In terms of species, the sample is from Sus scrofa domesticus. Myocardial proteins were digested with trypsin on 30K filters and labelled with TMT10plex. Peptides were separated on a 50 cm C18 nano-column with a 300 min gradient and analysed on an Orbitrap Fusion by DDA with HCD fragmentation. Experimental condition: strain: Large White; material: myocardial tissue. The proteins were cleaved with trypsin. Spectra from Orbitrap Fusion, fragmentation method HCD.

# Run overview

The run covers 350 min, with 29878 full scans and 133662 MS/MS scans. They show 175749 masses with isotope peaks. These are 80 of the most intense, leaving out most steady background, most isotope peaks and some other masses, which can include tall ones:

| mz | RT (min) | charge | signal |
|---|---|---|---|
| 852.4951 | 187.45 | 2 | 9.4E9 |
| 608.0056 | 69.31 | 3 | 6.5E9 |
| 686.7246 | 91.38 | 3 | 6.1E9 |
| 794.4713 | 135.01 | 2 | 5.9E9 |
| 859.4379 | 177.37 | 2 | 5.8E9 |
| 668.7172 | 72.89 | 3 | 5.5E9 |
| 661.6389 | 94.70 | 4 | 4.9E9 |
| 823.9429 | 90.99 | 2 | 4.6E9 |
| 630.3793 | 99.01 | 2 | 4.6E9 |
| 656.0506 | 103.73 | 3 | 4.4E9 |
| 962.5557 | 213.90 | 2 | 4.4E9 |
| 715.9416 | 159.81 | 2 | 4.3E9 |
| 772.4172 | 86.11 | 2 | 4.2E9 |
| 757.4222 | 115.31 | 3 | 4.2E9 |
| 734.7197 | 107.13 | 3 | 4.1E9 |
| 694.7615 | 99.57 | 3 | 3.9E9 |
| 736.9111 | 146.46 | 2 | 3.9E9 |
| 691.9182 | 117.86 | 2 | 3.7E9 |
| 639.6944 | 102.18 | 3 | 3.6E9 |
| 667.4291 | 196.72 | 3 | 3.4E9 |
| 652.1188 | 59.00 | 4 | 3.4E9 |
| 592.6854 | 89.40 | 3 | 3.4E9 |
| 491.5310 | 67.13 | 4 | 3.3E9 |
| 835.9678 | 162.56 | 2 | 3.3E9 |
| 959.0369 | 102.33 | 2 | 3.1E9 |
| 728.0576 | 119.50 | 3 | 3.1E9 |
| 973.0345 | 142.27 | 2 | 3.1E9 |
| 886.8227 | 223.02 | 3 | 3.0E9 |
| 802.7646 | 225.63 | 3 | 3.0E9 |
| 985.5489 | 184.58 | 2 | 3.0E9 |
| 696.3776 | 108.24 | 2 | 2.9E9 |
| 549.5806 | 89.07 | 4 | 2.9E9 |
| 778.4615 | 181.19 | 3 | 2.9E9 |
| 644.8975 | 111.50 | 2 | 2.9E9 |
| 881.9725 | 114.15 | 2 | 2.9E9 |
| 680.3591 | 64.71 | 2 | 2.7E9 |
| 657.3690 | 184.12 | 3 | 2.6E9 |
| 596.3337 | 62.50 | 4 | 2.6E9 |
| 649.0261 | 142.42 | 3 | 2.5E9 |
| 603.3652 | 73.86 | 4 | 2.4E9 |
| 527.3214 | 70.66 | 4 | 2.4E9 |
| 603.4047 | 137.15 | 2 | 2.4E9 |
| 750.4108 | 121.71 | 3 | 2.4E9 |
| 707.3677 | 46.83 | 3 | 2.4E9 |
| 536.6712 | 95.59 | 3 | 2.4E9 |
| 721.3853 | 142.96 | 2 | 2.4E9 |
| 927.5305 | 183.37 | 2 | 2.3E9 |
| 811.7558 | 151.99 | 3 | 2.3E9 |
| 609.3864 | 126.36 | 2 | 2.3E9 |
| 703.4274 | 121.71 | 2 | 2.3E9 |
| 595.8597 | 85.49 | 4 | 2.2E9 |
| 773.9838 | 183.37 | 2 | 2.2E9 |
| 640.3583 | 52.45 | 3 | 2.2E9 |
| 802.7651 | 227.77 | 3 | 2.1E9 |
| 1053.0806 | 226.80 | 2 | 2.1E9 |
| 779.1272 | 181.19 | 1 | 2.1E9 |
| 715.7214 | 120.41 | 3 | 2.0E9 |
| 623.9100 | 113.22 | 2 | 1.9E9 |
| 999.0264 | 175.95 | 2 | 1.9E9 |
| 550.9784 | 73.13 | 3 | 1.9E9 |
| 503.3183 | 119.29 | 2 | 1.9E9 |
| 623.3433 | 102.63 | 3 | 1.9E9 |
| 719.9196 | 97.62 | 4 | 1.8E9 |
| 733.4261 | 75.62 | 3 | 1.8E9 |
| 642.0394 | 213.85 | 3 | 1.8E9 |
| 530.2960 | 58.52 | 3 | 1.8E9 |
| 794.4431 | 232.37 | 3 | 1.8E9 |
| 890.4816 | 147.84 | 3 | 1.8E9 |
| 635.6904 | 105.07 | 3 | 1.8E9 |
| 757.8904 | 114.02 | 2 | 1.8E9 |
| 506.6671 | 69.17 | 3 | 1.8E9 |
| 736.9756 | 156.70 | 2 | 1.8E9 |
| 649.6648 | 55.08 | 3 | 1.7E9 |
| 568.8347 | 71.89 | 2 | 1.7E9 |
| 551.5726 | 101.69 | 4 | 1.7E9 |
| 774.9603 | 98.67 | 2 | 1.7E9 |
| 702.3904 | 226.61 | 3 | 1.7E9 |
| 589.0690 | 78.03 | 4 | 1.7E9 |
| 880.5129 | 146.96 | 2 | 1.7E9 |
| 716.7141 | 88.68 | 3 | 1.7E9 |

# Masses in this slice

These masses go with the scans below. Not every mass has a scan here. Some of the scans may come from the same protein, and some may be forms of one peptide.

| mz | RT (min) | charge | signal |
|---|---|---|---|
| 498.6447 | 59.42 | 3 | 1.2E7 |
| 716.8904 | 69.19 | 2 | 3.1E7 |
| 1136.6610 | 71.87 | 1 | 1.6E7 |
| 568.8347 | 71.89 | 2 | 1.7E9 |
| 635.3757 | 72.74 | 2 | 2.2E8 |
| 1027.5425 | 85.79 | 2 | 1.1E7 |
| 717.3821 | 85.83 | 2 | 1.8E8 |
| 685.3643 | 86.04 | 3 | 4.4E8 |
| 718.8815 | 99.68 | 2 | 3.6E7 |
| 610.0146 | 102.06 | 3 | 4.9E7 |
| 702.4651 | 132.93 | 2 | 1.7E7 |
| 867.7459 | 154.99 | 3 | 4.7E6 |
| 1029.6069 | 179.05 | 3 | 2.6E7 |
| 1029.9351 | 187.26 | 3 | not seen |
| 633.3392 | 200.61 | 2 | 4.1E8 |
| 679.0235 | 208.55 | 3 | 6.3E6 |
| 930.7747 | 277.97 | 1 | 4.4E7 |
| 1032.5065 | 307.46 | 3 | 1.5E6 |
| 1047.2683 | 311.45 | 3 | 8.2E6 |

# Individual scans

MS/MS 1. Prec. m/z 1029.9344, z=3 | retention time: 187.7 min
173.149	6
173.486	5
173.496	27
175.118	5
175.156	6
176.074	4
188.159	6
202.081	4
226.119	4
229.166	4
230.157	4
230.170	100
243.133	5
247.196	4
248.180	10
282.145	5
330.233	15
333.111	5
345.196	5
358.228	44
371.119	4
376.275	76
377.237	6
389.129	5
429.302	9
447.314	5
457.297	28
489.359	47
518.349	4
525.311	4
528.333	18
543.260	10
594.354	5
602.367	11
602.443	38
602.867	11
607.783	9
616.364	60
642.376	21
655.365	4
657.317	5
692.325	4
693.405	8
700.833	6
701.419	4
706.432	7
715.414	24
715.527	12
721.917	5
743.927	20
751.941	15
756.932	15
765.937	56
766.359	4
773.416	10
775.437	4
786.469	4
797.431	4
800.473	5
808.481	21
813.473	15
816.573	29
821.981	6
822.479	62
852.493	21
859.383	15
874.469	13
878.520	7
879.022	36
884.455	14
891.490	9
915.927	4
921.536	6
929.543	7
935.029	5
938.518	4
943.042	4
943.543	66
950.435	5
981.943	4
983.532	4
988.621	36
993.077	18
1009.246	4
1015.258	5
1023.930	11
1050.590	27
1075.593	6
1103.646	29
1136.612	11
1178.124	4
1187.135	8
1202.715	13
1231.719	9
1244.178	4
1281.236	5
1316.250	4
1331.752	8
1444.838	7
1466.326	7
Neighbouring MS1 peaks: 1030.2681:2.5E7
Assigned peaks:
  376.275 y1 +K[TMT6plex]
  489.359 y2 +I
  602.443 y3 +I
  715.527 y4 +I
  816.573 y5 +T
  988.621 y7 +GD
  1103.646 y8 +N[Deamidated]
  1202.715 y9 +V
  1331.752 y10 +E
  1444.838 y11 +I
  1316.250 y20++
  358.228 b1 +[TMT6plex]-Q
  457.297 b2 +V
  528.333 b3 +A
  642.376 b4 +N
  773.416 b5 +M
  874.469 b6 +T
  1231.719 b7 +K[TMT6plex]
  616.364 b7++
  715.414 b9++ +PT
  765.937 b10++ +T
  822.479 b11++ +I
  879.022 b12++ +I
  943.543 b13++ +E
  993.077 b14++ +V
  1050.590 b15++ +N[Deamidated]
  1136.612 b17++ +GD
  1187.135 b18++ +T
  756.932 b10-H2O++
  813.473 b11-H2O++
  935.029 b13-NH3++
  1178.124 b18-H2O++
  330.233 a1
  429.302 a2
  1023.930 prec-H2O+++
  243.133 int. IE
  389.129 int. N[Deamidated]GDT
  655.365 int. PTTIIE
  230.170 whole tag
Peptide candidates:
1. [TMT6plex]-QVANMTK[TMT6plex]PTTIIEVN[Deamidated]GDTIIIK[TMT6plex] 99%

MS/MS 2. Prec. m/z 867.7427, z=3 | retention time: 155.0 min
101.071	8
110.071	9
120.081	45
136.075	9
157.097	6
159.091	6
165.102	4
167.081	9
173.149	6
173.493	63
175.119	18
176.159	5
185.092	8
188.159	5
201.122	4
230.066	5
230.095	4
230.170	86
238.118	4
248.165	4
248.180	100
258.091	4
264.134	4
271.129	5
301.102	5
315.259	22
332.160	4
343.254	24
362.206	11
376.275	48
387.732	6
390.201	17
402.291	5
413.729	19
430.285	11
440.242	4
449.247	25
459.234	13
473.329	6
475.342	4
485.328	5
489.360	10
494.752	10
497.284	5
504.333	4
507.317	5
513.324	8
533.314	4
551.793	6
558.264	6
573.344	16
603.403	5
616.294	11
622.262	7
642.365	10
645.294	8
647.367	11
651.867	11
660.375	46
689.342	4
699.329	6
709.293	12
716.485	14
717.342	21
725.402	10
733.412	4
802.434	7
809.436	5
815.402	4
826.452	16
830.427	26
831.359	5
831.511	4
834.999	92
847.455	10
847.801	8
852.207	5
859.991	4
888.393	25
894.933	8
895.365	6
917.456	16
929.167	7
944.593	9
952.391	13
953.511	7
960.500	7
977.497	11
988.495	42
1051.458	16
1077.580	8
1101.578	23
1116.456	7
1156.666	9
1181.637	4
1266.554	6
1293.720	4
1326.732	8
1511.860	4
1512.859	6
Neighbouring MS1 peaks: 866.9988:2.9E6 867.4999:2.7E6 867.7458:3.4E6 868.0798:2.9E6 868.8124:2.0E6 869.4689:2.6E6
Assigned peaks:
  175.119 y1 +R
  622.262 y5
  709.293 y6 +S
  895.365 y7 +W
  952.391 y8 +G
  343.254 b1 +[TMT6plex]-L
  573.344 b3 +TE
  660.375 b4 +S
  917.456 b6 +PC[Carbamidomethyl]
  988.495 b7 +A
  1101.578 b8 +L
  558.264 y5-CH4SO
  645.294 y6-CH4SO
  888.393 y8-CH4SO
  1051.458 y9-CH4SO
  1266.554 y11-CH4SO
  642.365 b4-H2O
  315.259 a1
  960.500 a7
  101.071 Q immonium
  136.075 Y immonium
  159.091 W immonium
  230.170 whole tag
Peptide candidates:
1. [TMT6plex]-LTESPC[Carbamidomethyl]ALVASQYGWSGNM[Oxidation]ER 99%

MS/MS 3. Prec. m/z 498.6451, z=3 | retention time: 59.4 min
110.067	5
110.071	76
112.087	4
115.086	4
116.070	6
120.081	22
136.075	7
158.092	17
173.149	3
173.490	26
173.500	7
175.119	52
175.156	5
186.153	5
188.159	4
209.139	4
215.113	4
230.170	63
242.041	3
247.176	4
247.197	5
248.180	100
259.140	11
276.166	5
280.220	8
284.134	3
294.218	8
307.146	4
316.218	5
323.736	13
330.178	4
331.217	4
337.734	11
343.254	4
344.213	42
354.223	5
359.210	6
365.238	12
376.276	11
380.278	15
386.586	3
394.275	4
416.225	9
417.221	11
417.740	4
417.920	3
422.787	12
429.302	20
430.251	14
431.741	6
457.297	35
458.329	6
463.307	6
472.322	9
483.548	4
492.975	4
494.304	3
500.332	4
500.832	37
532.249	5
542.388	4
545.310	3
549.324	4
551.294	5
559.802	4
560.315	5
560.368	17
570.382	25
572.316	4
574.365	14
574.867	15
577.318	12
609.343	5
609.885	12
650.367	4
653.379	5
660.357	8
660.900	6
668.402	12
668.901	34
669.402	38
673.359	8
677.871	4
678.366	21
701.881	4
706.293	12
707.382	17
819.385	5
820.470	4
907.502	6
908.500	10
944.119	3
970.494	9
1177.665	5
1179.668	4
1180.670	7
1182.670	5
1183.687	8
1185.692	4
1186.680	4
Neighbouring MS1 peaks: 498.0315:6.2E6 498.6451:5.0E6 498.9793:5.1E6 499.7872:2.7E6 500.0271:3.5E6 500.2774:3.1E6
Assigned peaks:
  175.119 y1 +R
  276.166 y2 +T
  551.294 y5 +GFA
  650.367 y6 +V
  707.382 y7 +G
  820.470 y8 +I
  907.502 y9 +S
  294.218 b1++ +[TMT6plex]-K[TMT6plex]
  337.734 b2++ +S
  394.275 b3++ +I
  422.787 b4++ +G
  472.322 b5++ +V
  500.832 b6++ +G
  574.365 b7++ +F
  609.885 b8++ +A
  158.092 y1-NH3
  259.140 y2-NH3
  330.178 y3-NH3
  492.975 prec-NH3+++
  112.087 R-NH3 immonium
  120.081 F immonium
  230.170 whole tag
  574.867 b7++ iso1
Peptide candidates:
1. [TMT6plex]-K[TMT6plex]SIGVGFATR 99%

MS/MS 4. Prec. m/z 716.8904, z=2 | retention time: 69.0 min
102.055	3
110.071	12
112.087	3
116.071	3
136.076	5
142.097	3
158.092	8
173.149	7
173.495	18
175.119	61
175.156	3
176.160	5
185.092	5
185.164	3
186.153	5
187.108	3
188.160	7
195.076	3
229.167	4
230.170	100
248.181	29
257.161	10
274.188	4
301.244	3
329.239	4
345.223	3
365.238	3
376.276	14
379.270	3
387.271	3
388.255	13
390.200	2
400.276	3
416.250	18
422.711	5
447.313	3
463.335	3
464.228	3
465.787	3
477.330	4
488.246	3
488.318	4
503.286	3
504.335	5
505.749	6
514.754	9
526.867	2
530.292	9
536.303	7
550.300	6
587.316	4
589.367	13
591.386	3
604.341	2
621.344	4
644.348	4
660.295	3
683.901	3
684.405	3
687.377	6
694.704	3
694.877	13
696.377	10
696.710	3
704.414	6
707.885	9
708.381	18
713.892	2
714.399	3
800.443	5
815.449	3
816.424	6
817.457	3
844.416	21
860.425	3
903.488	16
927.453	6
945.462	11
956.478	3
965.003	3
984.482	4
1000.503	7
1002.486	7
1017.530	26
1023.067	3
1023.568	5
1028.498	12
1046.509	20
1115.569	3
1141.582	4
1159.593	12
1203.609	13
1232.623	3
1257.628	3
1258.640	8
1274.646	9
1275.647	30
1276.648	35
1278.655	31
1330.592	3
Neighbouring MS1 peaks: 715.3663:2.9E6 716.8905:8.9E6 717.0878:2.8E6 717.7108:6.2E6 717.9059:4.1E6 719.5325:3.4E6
Assigned peaks:
  175.119 y1 +R
  274.188 y2 +V
  387.271 y3 +L
  488.318 y4 +T
  589.367 y5 +T
  903.488 y8 +GQE
  1017.530 y9 +N
  416.250 b1 +[TMT6plex]-W
  530.292 b2 +N
  587.316 b3 +G
  844.416 b5 +QE
  945.462 b6 +T
  1046.509 b7 +T
  1159.593 b8 +L
  158.092 y1-NH3
  257.161 y2-NH3
  1000.503 y9-NH3
  927.453 b6-H2O
  1028.498 b7-H2O
  1141.582 b8-H2O
  388.255 a1
  816.424 a5
  707.885 prec-H2O++
  708.381 prec-NH3++
  102.055 E immonium
  112.087 R-NH3 immonium
  230.170 whole tag
Peptide candidates:
1. [TMT6plex]-WNGQETTLVR 99%

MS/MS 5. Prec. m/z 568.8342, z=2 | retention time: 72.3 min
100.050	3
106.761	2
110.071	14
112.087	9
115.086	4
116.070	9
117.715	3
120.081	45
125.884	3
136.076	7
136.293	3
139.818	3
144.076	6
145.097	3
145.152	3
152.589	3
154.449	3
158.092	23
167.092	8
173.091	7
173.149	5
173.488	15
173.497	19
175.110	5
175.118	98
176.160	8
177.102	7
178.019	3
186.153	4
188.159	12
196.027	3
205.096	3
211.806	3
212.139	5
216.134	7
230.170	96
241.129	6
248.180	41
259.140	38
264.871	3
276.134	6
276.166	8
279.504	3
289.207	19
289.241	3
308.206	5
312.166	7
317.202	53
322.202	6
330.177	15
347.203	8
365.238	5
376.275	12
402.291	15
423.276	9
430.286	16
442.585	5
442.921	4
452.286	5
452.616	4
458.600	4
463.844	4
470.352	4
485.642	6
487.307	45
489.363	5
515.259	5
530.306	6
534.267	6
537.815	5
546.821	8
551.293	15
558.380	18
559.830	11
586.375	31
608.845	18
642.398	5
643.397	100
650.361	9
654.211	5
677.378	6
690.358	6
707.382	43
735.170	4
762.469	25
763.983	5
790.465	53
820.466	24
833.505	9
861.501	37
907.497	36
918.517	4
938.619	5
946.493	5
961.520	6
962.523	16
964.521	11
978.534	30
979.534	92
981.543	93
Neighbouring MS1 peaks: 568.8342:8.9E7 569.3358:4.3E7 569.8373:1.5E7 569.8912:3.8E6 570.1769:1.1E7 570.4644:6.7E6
Relative to scan 3, this peptide measures about 357.26 Da lighter. Recurring here: that scan's y1, y2, y5, y6, y7 and y8.
Assigned peaks:
  175.118 y1 +R
  276.166 y2 +T
  347.203 y3 +A
  551.293 y5 +GF
  650.361 y6 +V
  707.382 y7 +G
  820.466 y8 +I
  317.202 b1 +[TMT6plex]-S
  430.286 b2 +I
  487.307 b3 +G
  586.375 b4 +V
  643.397 b5 +G
  790.465 b6 +F
  861.501 b7 +A
  158.092 y1-NH3
  259.140 y2-NH3
  330.177 y3-NH3
  534.267 y5-NH3
  690.358 y7-NH3
  289.207 a1
  402.291 a2
  558.380 a4
  762.469 a6
  833.505 a7
  559.830 prec-H2O++
  145.097 int. AT-CO
  173.091 int. AT
  177.102 int. GF-CO
  205.096 int. GF
  276.134 int. GFA
  112.087 R-NH3 immonium
  120.081 F immonium
  230.170 whole tag
Peptide candidates:
1. [TMT6plex]-SIGVGFATR 99%

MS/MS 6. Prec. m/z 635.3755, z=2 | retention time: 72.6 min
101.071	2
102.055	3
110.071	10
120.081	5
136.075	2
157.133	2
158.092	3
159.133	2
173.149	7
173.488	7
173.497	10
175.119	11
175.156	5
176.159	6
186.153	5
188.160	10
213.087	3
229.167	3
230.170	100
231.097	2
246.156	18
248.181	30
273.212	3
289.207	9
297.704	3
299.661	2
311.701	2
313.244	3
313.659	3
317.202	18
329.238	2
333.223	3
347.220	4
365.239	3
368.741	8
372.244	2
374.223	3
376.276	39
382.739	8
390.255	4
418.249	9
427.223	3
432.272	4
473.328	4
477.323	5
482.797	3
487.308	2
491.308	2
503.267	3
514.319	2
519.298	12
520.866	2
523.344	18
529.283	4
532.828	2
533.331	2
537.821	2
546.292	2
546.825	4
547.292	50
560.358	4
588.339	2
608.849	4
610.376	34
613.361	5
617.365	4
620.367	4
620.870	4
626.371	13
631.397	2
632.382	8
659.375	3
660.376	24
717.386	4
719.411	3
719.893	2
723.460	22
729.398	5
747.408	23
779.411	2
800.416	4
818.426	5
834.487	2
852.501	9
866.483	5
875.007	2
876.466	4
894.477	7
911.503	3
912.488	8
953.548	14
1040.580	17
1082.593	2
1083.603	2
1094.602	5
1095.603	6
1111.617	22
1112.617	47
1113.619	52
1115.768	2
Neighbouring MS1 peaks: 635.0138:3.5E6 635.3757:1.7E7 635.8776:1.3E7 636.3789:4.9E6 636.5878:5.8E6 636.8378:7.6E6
Assigned peaks:
  376.276 y1 +K[TMT6plex]
  523.344 y2 +F
  610.376 y3 +S
  723.460 y4 +I
  852.501 y5 +E
  953.548 y6 +T
  317.202 b1 +[TMT6plex]-S
  418.249 b2 +T
  547.292 b3 +E
  660.376 b4 +I
  747.408 b5 +S
  894.477 b6 +F
  834.487 y5-H2O
  529.283 b3-H2O
  729.398 b5-H2O
  876.466 b6-H2O
  289.207 a1
  390.255 a2
  519.298 a3
  632.382 a4
  719.411 a5
  866.483 a6
  626.371 prec-H2O++
  102.055 E immonium
  120.081 F immonium
  230.170 whole tag
Peptide candidates:
1. [TMT6plex]-STEISFK[TMT6plex] 99%

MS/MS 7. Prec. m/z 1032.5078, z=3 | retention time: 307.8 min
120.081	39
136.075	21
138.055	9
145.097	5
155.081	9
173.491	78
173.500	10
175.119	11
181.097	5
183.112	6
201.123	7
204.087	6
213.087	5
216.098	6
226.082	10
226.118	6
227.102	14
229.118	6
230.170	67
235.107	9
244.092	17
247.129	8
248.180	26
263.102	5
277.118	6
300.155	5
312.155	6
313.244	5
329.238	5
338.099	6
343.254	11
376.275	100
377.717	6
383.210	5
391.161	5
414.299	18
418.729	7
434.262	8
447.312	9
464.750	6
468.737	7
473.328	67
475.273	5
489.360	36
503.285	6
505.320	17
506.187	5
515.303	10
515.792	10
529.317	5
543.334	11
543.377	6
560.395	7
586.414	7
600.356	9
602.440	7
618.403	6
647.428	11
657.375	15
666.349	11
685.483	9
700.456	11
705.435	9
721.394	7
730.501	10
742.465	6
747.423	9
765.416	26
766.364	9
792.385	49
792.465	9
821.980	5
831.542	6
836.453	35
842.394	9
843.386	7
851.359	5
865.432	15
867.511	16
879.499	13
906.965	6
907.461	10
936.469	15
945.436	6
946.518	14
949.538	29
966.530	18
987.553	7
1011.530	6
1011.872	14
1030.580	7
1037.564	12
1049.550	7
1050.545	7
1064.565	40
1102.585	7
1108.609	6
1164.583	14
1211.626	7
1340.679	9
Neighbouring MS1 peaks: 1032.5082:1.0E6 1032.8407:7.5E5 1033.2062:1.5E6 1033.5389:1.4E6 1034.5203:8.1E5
Assigned peaks:
  705.435 y4
  792.465 y5 +S
  879.499 y6 +S
  966.530 y7 +S
  343.254 b1 +[TMT6plex]-L
  503.285 b2 +C[Carbamidomethyl]
  666.349 b3 +Y
  765.416 b4 +V
  836.453 b5 +A
  949.538 b6 +L
  1064.565 b7 +D
  1211.626 b8 +F
  1340.679 b9 +E
  300.155 int. ALD
  120.081 F immonium
  136.075 Y immonium
  230.170 whole tag
Peptide candidates:
1. [TMT6plex]-LC[Carbamidomethyl]YVALDFEQEMATAASSSSLEK[TMT6plex]S 90%

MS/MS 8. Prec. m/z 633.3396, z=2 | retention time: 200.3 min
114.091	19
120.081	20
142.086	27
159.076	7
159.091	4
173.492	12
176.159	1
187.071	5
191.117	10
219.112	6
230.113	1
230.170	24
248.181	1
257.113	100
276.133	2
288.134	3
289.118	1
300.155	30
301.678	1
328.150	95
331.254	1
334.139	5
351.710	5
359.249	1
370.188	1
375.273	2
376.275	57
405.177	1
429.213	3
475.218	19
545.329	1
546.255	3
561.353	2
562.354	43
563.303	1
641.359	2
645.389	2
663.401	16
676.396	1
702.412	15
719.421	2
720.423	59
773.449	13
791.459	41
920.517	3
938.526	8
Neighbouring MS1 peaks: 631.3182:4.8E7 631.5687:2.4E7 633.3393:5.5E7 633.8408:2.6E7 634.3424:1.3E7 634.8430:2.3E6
Assigned peaks:
  376.275 y1 +K[TMT6plex]
  562.354 y2 +W
  663.401 y3 +T
  720.423 y4 +G
  791.459 y5 +A
  938.526 y6 +F
  142.086 b1 +[Acetyl]-V
  257.113 b2 +D
  328.150 b3 +A
  475.218 b4 +F
  546.255 b5 +A
  359.249 y1-NH3
  545.329 y2-NH3
  645.389 y3-H2O
  702.412 y4-H2O
  351.710 y4-H2O++
  773.449 y5-H2O
  920.517 y6-H2O
  114.091 a1
  300.155 a3
  159.076 int. GT
  187.071 int. DA
  191.117 int. AF-CO
  219.112 int. AF
  230.113 int. AGT
  276.133 int. FAG
  288.134 int. TW
  334.139 int. DAF
  405.177 int. DAFA
  120.081 F immonium
  159.091 W immonium
  230.170 whole tag
Peptide candidates:
1. [Acetyl]-VDAFAGTWK[TMT6plex] 99%

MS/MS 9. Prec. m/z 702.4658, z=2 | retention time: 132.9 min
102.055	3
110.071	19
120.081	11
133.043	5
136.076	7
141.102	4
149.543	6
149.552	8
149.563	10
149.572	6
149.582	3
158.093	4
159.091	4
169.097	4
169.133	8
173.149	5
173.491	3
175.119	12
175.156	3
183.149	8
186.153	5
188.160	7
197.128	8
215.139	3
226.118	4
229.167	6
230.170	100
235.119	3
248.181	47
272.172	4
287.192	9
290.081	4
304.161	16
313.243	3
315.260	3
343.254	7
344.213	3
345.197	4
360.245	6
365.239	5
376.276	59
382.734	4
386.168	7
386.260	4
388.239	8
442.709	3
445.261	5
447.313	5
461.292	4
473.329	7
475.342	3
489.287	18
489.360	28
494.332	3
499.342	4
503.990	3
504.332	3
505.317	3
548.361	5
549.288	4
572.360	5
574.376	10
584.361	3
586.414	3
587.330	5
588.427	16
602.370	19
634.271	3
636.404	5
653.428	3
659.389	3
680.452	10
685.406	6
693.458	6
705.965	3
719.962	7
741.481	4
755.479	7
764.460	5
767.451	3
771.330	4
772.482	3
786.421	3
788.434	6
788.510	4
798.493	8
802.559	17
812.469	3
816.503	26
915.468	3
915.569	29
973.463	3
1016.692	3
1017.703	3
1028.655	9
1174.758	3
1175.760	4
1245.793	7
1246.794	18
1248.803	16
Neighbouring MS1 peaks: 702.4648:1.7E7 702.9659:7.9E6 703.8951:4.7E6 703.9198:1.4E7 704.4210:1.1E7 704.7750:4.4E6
Assigned peaks:
  376.276 y1 +K[TMT6plex]
  489.360 y2 +L
  588.427 y3 +V
  802.559 y5 +TL
  1016.692 y7 +TI
  287.192 b1 +[TMT6plex]-G
  388.239 b2 +T
  489.287 b3 +T
  602.370 b4 +I
  816.503 b6 +TL
  915.569 b7 +V
  1028.655 b8 +L
  584.361 b4-H2O
  685.406 b5-H2O
  798.493 b6-H2O
  360.245 a2
  461.292 a3
  574.376 a4
  788.510 a6
  693.458 prec-H2O++
  230.170 whole tag
  1017.703 y7 iso1
Peptide candidates:
1. [TMT6plex]-GTTITLVLK[TMT6plex] 99%

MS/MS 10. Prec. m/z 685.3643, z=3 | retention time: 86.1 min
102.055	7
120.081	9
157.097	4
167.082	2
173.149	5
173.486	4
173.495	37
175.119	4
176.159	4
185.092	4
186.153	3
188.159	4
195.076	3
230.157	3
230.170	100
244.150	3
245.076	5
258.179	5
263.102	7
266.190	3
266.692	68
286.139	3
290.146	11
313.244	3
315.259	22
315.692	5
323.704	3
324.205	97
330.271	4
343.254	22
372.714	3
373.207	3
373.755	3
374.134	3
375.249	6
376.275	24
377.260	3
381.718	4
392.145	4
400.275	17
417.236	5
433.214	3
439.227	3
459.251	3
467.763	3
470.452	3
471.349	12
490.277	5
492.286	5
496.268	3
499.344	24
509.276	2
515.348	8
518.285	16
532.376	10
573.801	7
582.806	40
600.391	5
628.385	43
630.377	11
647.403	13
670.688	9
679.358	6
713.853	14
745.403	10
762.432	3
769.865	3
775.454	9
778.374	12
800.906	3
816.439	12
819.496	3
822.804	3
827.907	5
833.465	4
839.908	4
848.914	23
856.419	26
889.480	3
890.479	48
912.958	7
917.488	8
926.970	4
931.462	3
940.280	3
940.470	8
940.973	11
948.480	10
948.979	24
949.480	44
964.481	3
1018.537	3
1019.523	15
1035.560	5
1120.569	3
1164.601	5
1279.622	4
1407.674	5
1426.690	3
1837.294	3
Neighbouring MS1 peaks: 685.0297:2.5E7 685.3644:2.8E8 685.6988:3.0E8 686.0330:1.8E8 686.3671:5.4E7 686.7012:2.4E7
Assigned peaks:
  376.275 y1 +K[TMT6plex]
  532.376 y2 +R
  266.692 y2++
  647.403 y3 +D
  324.205 y3++
  762.432 y4 +D
  381.718 y4++
  833.465 y5 +A
  417.236 y5++
  467.763 y6++ +T
  1035.560 y7 +T
  518.285 y7++
  1164.601 y8 +E
  582.806 y8++
  1279.622 y9 +D
  1426.690 y10 +F
  713.853 y10++
  778.374 y11++ +E
  827.907 y12++ +V
  856.419 y13++ +G
  343.254 b1 +[TMT6plex]-L
  400.275 b2 +G
  499.344 b3 +V
  628.385 b4 +E
  775.454 b5 +F
  890.479 b6 +D
  1019.523 b7 +E
  1120.569 b8 +T
  1407.674 b11 +TAD
  839.908 b13++ +DR
  515.348 y2-NH3
  258.179 y2-NH3++
  630.377 y3-NH3
  315.692 y3-NH3++
  745.403 y4-NH3
  372.714 y4-H2O++
  373.207 y4-NH3++
  816.439 y5-NH3
  917.488 y6-NH3
  459.251 y6-NH3++
  1018.537 y7-NH3
  509.276 y7-H2O++
  573.801 y8-H2O++
  769.865 y11-NH3++
  315.259 a1
  471.349 a3
  600.391 a4
  679.358 prec-H2O+++
  157.097 int. GV
  245.076 int. DE
  263.102 int. FD
  286.139 int. GVE
  374.134 int. EFD-H2O
  392.145 int. EFD
  102.055 E immonium
  120.081 F immonium
  230.170 whole tag
Peptide candidates:
1. [TMT6plex]-LGVEFDETTADDRK[TMT6plex] 99%

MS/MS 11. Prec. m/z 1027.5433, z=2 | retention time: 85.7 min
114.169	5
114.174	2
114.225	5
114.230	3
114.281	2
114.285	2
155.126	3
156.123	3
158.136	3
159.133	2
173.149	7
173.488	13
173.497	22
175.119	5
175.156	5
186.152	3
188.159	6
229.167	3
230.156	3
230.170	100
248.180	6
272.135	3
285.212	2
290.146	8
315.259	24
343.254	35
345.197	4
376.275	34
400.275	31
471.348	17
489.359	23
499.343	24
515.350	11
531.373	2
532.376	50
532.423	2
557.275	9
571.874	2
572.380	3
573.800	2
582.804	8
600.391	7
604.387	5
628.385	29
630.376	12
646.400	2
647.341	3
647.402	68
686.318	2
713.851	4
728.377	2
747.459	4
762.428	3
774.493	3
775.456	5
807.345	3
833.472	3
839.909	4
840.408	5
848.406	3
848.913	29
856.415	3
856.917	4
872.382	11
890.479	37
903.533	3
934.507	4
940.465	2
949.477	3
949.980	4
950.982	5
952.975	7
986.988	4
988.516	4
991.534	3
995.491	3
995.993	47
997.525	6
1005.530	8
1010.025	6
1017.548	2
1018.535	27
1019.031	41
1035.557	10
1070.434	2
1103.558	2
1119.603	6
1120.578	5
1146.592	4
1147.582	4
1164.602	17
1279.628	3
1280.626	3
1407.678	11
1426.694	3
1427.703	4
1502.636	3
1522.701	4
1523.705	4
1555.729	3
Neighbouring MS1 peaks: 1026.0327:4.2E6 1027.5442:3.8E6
The same neutral mass as scan 10, in a different charge state and at about the same time. Shared peaks include that scan's y5, y7, y8, y8++, y9, y10, y10++ and y13++.
Assigned peaks:
  376.275 y1 +K[TMT6plex]
  532.376 y2 +R
  647.402 y3 +D
  762.428 y4 +D
  833.472 y5 +A
  934.507 y6 +T
  1035.557 y7 +T
  1164.602 y8 +E
  582.804 y8++
  1279.628 y9 +D
  1426.694 y10 +F
  713.851 y10++
  1555.729 y11 +E
  856.415 y13++ +GV
  343.254 b1 +[TMT6plex]-L
  400.275 b2 +G
  499.343 b3 +V
  628.385 b4 +E
  775.456 b5 +F
  890.479 b6 +D
  1120.578 b8 +ET
  1407.678 b11 +TAD
  1522.701 b12 +D
  839.909 b13++ +R
  515.350 y2-NH3
  630.376 y3-NH3
  1017.548 y7-H2O
  1146.592 y8-H2O
  1147.582 y8-NH3
  573.800 y8-H2O++
  315.259 a1
  471.348 a3
  600.391 a4
  747.459 a5
  1018.535 prec-H2O++
  1019.031 prec-NH3++
  272.135 int. DR
  230.170 whole tag
  840.408 b13++ iso1
  856.917 y13++ iso1
  1280.626 y9 iso1
  1427.703 y10 iso1
  1523.705 b12 iso1
Peptide candidates:
1. [TMT6plex]-LGVEFDETTADDRK[TMT6plex] 99%

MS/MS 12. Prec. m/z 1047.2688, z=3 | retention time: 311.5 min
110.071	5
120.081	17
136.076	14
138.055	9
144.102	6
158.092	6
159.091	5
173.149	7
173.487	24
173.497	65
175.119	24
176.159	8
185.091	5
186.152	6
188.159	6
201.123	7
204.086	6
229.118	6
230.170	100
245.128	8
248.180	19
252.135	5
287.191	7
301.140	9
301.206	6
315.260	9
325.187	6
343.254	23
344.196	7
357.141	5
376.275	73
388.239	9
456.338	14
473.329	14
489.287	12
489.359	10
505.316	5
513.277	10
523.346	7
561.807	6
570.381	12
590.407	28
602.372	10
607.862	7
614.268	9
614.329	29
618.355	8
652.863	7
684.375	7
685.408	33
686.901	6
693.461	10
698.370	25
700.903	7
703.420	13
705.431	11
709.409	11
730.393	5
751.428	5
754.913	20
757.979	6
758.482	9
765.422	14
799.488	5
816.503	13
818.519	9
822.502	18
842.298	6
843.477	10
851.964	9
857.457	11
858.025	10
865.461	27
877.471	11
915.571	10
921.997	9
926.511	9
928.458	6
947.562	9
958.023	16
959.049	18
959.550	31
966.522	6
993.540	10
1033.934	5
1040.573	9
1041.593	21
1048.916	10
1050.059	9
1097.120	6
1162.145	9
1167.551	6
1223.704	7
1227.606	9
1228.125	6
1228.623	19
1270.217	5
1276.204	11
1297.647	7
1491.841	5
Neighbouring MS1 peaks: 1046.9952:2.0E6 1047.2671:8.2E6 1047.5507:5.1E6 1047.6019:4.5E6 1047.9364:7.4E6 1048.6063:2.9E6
Against scan 9, this peptide measures about 1735.87 Da heavier. Recurring here: scan 9's b1, b2, b3, b4, b6, b7, y1 and y2.
Assigned peaks:
  376.275 y1 +K[TMT6plex]
  489.359 y2 +I
  590.407 y3 +T
  705.431 y4 +D
  818.519 y5 +L
  947.562 y6 +E
  1223.704 y8 +YL
  287.191 b1 +[TMT6plex]-G
  388.239 b2 +T
  489.287 b3 +T
  602.372 b4 +I
  703.420 b5 +T
  816.503 b6 +L
  915.571 b7 +V
  693.461 b9++ +LK[TMT6plex]
  757.979 b10++ +E
  822.502 b11++ +E
  858.025 b12++ +A
  959.049 b14++ +SD
  1040.573 b15++ +Y
  1097.120 b16++ +L
  685.408 b5-H2O
  1041.593 prec-NH3+++
  136.076 Y immonium
  230.170 whole tag
  758.482 b10++ iso1
  959.550 b14++ iso1
Peptide candidates:
1. [TMT6plex]-GTTITLVLK[TMT6plex]EEASDYLELDTIK[TMT6plex] 99%

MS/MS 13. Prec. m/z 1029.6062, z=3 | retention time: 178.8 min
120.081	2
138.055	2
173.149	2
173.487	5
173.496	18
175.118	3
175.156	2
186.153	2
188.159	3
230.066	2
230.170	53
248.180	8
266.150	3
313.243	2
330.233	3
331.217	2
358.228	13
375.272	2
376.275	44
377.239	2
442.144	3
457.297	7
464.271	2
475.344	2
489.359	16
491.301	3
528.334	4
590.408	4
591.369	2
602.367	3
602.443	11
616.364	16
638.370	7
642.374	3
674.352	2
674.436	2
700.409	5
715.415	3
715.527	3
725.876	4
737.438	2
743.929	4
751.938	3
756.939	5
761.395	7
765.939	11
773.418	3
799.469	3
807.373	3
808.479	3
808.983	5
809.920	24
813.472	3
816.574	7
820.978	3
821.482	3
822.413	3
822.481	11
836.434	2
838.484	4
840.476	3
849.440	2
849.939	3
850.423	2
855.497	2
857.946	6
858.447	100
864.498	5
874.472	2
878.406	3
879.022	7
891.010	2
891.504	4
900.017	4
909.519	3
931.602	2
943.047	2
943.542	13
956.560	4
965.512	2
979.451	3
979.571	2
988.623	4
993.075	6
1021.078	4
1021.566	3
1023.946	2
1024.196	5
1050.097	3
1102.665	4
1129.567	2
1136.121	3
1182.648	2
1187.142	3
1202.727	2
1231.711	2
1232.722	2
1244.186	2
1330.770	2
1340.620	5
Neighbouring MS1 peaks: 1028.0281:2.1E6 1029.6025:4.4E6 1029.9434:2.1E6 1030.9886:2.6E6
Against scan 1, the neutral mass is about 0.98 Da lighter. Shared peaks include scan 1's b13++, b14++, y1, y2, y3, y4, y5 and y7. Moved by the same mass, divided by the ion's charge: that scan's b15++ to 1050.097, b17++ to 1136.121, y8 to 1102.665, y10 to 1330.770.
Assigned peaks:
  376.275 y1 +K[TMT6plex]
  489.359 y2 +I
  602.443 y3 +I
  715.527 y4 +I
  816.574 y5 +T
  931.602 y6 +D
  988.623 y7 +G
  1102.665 y8 +N
  1330.770 y10 +EV
  358.228 b1 +[TMT6plex]-Q
  457.297 b2 +V
  528.334 b3 +A
  642.374 b4 +N
  773.418 b5 +M
  874.472 b6 +T
  1231.711 b7 +K[TMT6plex]
  616.364 b7++
  715.415 b9++ +PT
  765.939 b10++ +T
  822.481 b11++ +I
  879.022 b12++ +I
  943.542 b13++ +E
  993.075 b14++ +V
  1050.097 b15++ +N
  1136.121 b17++ +GD
  756.939 b10-H2O++
  813.472 b11-H2O++
  330.233 a1
  230.170 whole tag
  1232.722 b7 iso1
Peptide candidates:
1. [TMT6plex]-QVANMTK[TMT6plex]PTTIIEVNGDTIIIK[TMT6plex] 99%

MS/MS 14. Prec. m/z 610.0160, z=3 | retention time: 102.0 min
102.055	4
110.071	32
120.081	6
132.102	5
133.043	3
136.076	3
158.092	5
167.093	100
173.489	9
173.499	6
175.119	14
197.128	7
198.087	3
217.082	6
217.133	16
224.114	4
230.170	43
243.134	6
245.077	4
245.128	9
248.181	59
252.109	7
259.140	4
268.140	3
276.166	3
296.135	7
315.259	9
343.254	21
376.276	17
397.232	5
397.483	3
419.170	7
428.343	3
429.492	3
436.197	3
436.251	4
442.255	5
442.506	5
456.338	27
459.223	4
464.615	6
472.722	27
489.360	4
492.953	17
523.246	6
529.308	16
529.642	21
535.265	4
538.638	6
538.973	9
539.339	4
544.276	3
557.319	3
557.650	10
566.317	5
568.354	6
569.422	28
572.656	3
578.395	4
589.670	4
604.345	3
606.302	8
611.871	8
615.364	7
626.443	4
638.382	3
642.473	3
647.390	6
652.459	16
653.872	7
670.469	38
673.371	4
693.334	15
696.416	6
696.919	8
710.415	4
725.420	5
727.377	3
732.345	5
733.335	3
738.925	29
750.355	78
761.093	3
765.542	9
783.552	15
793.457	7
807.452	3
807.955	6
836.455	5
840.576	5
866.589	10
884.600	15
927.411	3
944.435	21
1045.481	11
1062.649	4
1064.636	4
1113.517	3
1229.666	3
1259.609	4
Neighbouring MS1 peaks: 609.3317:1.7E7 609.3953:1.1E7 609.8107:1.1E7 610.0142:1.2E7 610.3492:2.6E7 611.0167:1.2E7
Assigned peaks:
  175.119 y1 +R
  276.166 y2 +T
  436.197 y3 +C[Carbamidomethyl]
  535.265 y4 +V
  606.302 y5 +A
  693.334 y6 +S
  750.355 y7 +G
  944.435 y8 +H[Carbamidomethyl]
  472.722 y8++
  1045.481 y9 +T
  523.246 y9++
  1259.609 y11 +TL
  343.254 b1 +[TMT6plex]-L
  456.338 b2 +I
  569.422 b3 +L
  670.469 b4 +T
  783.552 b5 +L
  884.600 b6 +T
  568.354 b8++ +H[Carbamidomethyl]G
  611.871 b9++ +S
  647.390 b10++ +A
  696.919 b11++ +V
  158.092 y1-NH3
  259.140 y2-NH3
  419.170 y3-NH3
  732.345 y7-H2O
  733.335 y7-NH3
  927.411 y8-NH3
  652.459 b4-H2O
  765.542 b5-H2O
  866.589 b6-H2O
  638.382 b10-H2O++
  315.259 a1
  428.343 a2
  642.473 a4
  604.345 prec-NH3+++
  224.114 int. H[Carbamidomethyl]G-CO
  252.109 int. H[Carbamidomethyl]G
  268.140 int. TH[Carbamidomethyl]-CO
  296.135 int. TH[Carbamidomethyl]
  110.071 H immonium
  133.043 C(cam) immonium
  230.170 whole tag
Peptide candidates:
1. [TMT6plex]-LILTLTH[Carbamidomethyl]GSAVC[Carbamidomethyl]TR 90%

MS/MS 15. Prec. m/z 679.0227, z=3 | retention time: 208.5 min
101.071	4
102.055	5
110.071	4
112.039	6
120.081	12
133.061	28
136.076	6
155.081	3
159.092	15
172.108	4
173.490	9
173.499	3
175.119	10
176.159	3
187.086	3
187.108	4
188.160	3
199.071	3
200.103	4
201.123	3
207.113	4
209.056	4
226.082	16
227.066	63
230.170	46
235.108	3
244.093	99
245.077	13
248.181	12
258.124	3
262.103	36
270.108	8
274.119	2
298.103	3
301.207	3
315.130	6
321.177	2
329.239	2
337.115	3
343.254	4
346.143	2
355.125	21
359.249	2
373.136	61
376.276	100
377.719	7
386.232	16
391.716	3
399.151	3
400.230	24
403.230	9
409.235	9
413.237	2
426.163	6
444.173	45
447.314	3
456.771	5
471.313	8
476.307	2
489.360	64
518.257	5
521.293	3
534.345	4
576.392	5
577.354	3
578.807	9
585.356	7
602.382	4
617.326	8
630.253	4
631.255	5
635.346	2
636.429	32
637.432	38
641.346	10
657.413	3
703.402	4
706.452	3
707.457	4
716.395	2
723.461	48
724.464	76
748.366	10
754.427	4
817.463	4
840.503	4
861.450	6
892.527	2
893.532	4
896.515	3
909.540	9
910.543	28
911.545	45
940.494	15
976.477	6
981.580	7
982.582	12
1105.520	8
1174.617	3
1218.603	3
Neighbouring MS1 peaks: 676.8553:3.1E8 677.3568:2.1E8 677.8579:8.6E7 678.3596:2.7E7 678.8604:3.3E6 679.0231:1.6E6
Assigned peaks: -
Peptide candidates: none found
Several fragments fit a peptide of similar m/z: [TMT6plex]-APQDLADLAAYTSLK[TMT6plex]/3 at m/z 679.05, with y1 376.276, y2 489.360, y3 576.392, b4 641.346, b5 754.427, y5 840.503, y6 911.545, b7 940.494, y7 982.582

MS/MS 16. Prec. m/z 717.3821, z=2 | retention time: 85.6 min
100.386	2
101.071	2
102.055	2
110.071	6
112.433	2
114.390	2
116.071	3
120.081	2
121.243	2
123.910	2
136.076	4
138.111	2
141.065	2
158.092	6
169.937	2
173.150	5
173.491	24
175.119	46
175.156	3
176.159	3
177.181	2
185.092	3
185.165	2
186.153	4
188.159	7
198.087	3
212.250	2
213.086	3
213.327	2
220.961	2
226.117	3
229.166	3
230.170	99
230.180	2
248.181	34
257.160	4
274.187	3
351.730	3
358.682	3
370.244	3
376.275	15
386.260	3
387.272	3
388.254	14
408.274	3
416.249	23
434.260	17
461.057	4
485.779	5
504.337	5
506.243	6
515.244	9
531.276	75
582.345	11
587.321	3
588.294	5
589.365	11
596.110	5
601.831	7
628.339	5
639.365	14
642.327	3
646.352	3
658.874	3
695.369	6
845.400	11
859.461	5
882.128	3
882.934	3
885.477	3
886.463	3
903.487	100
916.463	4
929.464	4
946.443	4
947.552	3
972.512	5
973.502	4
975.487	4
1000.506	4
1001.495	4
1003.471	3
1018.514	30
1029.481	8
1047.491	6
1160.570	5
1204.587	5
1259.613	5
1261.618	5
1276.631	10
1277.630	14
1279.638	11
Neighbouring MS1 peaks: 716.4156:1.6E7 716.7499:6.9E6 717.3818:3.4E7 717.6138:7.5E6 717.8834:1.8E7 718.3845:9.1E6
Against scan 4, this peptide measures about 0.98 Da heavier. The peaks in common include scan 4's b1, y1, y2, y3, y5 and y8. Moved by the same mass: scan 4's b2 to 531.276, b3 to 588.294, b5 to 845.400, b6 to 946.443, b7 to 1047.491.
Assigned peaks:
  175.119 y1 +R
  274.187 y2 +V
  387.272 y3 +L
  589.365 y5 +TT
  903.487 y8 +GQE
  1018.514 y9 +N[Deamidated]
  416.249 b1 +[TMT6plex]-W
  531.276 b2 +N[Deamidated]
  588.294 b3 +G
  845.400 b5 +QE
  946.443 b6 +T
  1047.491 b7 +T
  1160.570 b8 +L
  158.092 y1-NH3
  257.160 y2-NH3
  370.244 y3-NH3
  885.477 y8-H2O
  886.463 y8-NH3
  1000.506 y9-H2O
  1001.495 y9-NH3
  1029.481 b7-H2O
  388.254 a1
  101.071 Q immonium
  102.055 E immonium
  230.170 whole tag
Peptide candidates:
1. [TMT6plex]-WN[Deamidated]GQETTLVR 99%

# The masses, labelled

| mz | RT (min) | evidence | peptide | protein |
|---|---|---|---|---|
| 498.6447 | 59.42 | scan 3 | [TMT6plex]-K[TMT6plex]SIGVGFATR | FABP3 |
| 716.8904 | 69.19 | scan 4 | [TMT6plex]-WNGQETTLVR | FABP3 |
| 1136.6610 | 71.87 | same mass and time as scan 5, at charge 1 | [TMT6plex]-SIGVGFATR | FABP3 |
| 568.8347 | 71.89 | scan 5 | [TMT6plex]-SIGVGFATR | FABP3 |
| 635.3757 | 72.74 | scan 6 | [TMT6plex]-STEISFK[TMT6plex] | FABP3 |
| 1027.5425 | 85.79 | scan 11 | [TMT6plex]-LGVEFDETTADDRK[TMT6plex] | FABP3 |
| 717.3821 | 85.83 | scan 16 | [TMT6plex]-WN[Deamidated]GQETTLVR | FABP3 |
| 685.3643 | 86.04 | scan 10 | [TMT6plex]-LGVEFDETTADDRK[TMT6plex] | FABP3 |
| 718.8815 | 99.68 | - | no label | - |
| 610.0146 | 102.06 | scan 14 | [TMT6plex]-LILTLTH[Carbamidomethyl]GSAVC[Carbamidomethyl]TR | FABP3 |
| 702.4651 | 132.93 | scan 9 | [TMT6plex]-GTTITLVLK[TMT6plex] | HSP90B1 |
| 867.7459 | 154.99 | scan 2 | [TMT6plex]-LTESPC[Carbamidomethyl]ALVASQYGWSGNM[Oxidation]ER | HSP90B1 |
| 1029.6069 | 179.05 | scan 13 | [TMT6plex]-QVANMTK[TMT6plex]PTTIIEVNGDTIIIK[TMT6plex] | FABP3 |
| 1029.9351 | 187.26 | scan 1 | [TMT6plex]-QVANMTK[TMT6plex]PTTIIEVN[Deamidated]GDTIIIK[TMT6plex] | FABP3 |
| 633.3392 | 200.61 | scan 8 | [Acetyl]-VDAFAGTWK[TMT6plex] | FABP3 |
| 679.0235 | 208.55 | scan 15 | no label | - |
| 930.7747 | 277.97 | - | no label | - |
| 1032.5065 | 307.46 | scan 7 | [TMT6plex]-LC[Carbamidomethyl]YVALDFEQEMATAASSSSLEK[TMT6plex]S | ACTB |
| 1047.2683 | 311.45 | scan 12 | [TMT6plex]-GTTITLVLK[TMT6plex]EEASDYLELDTIK[TMT6plex] | HSP90B1 |

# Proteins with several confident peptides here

- Scans 1, 3, 4, 5, 6, 8, 10, 11, 13, 14 and 16: 8 peptides of Fatty acid-binding protein, heart (FABP3, O02772). These scans cover residues 2-10, 22-53, 60-80, 98-107 and 114-127 of its 133 residues.
- Scans 2, 9 and 12: 3 peptides of Endoplasmin (HSP90B1, Q29092). These scans cover residues 244-265 and 640-660 of its 804 residues.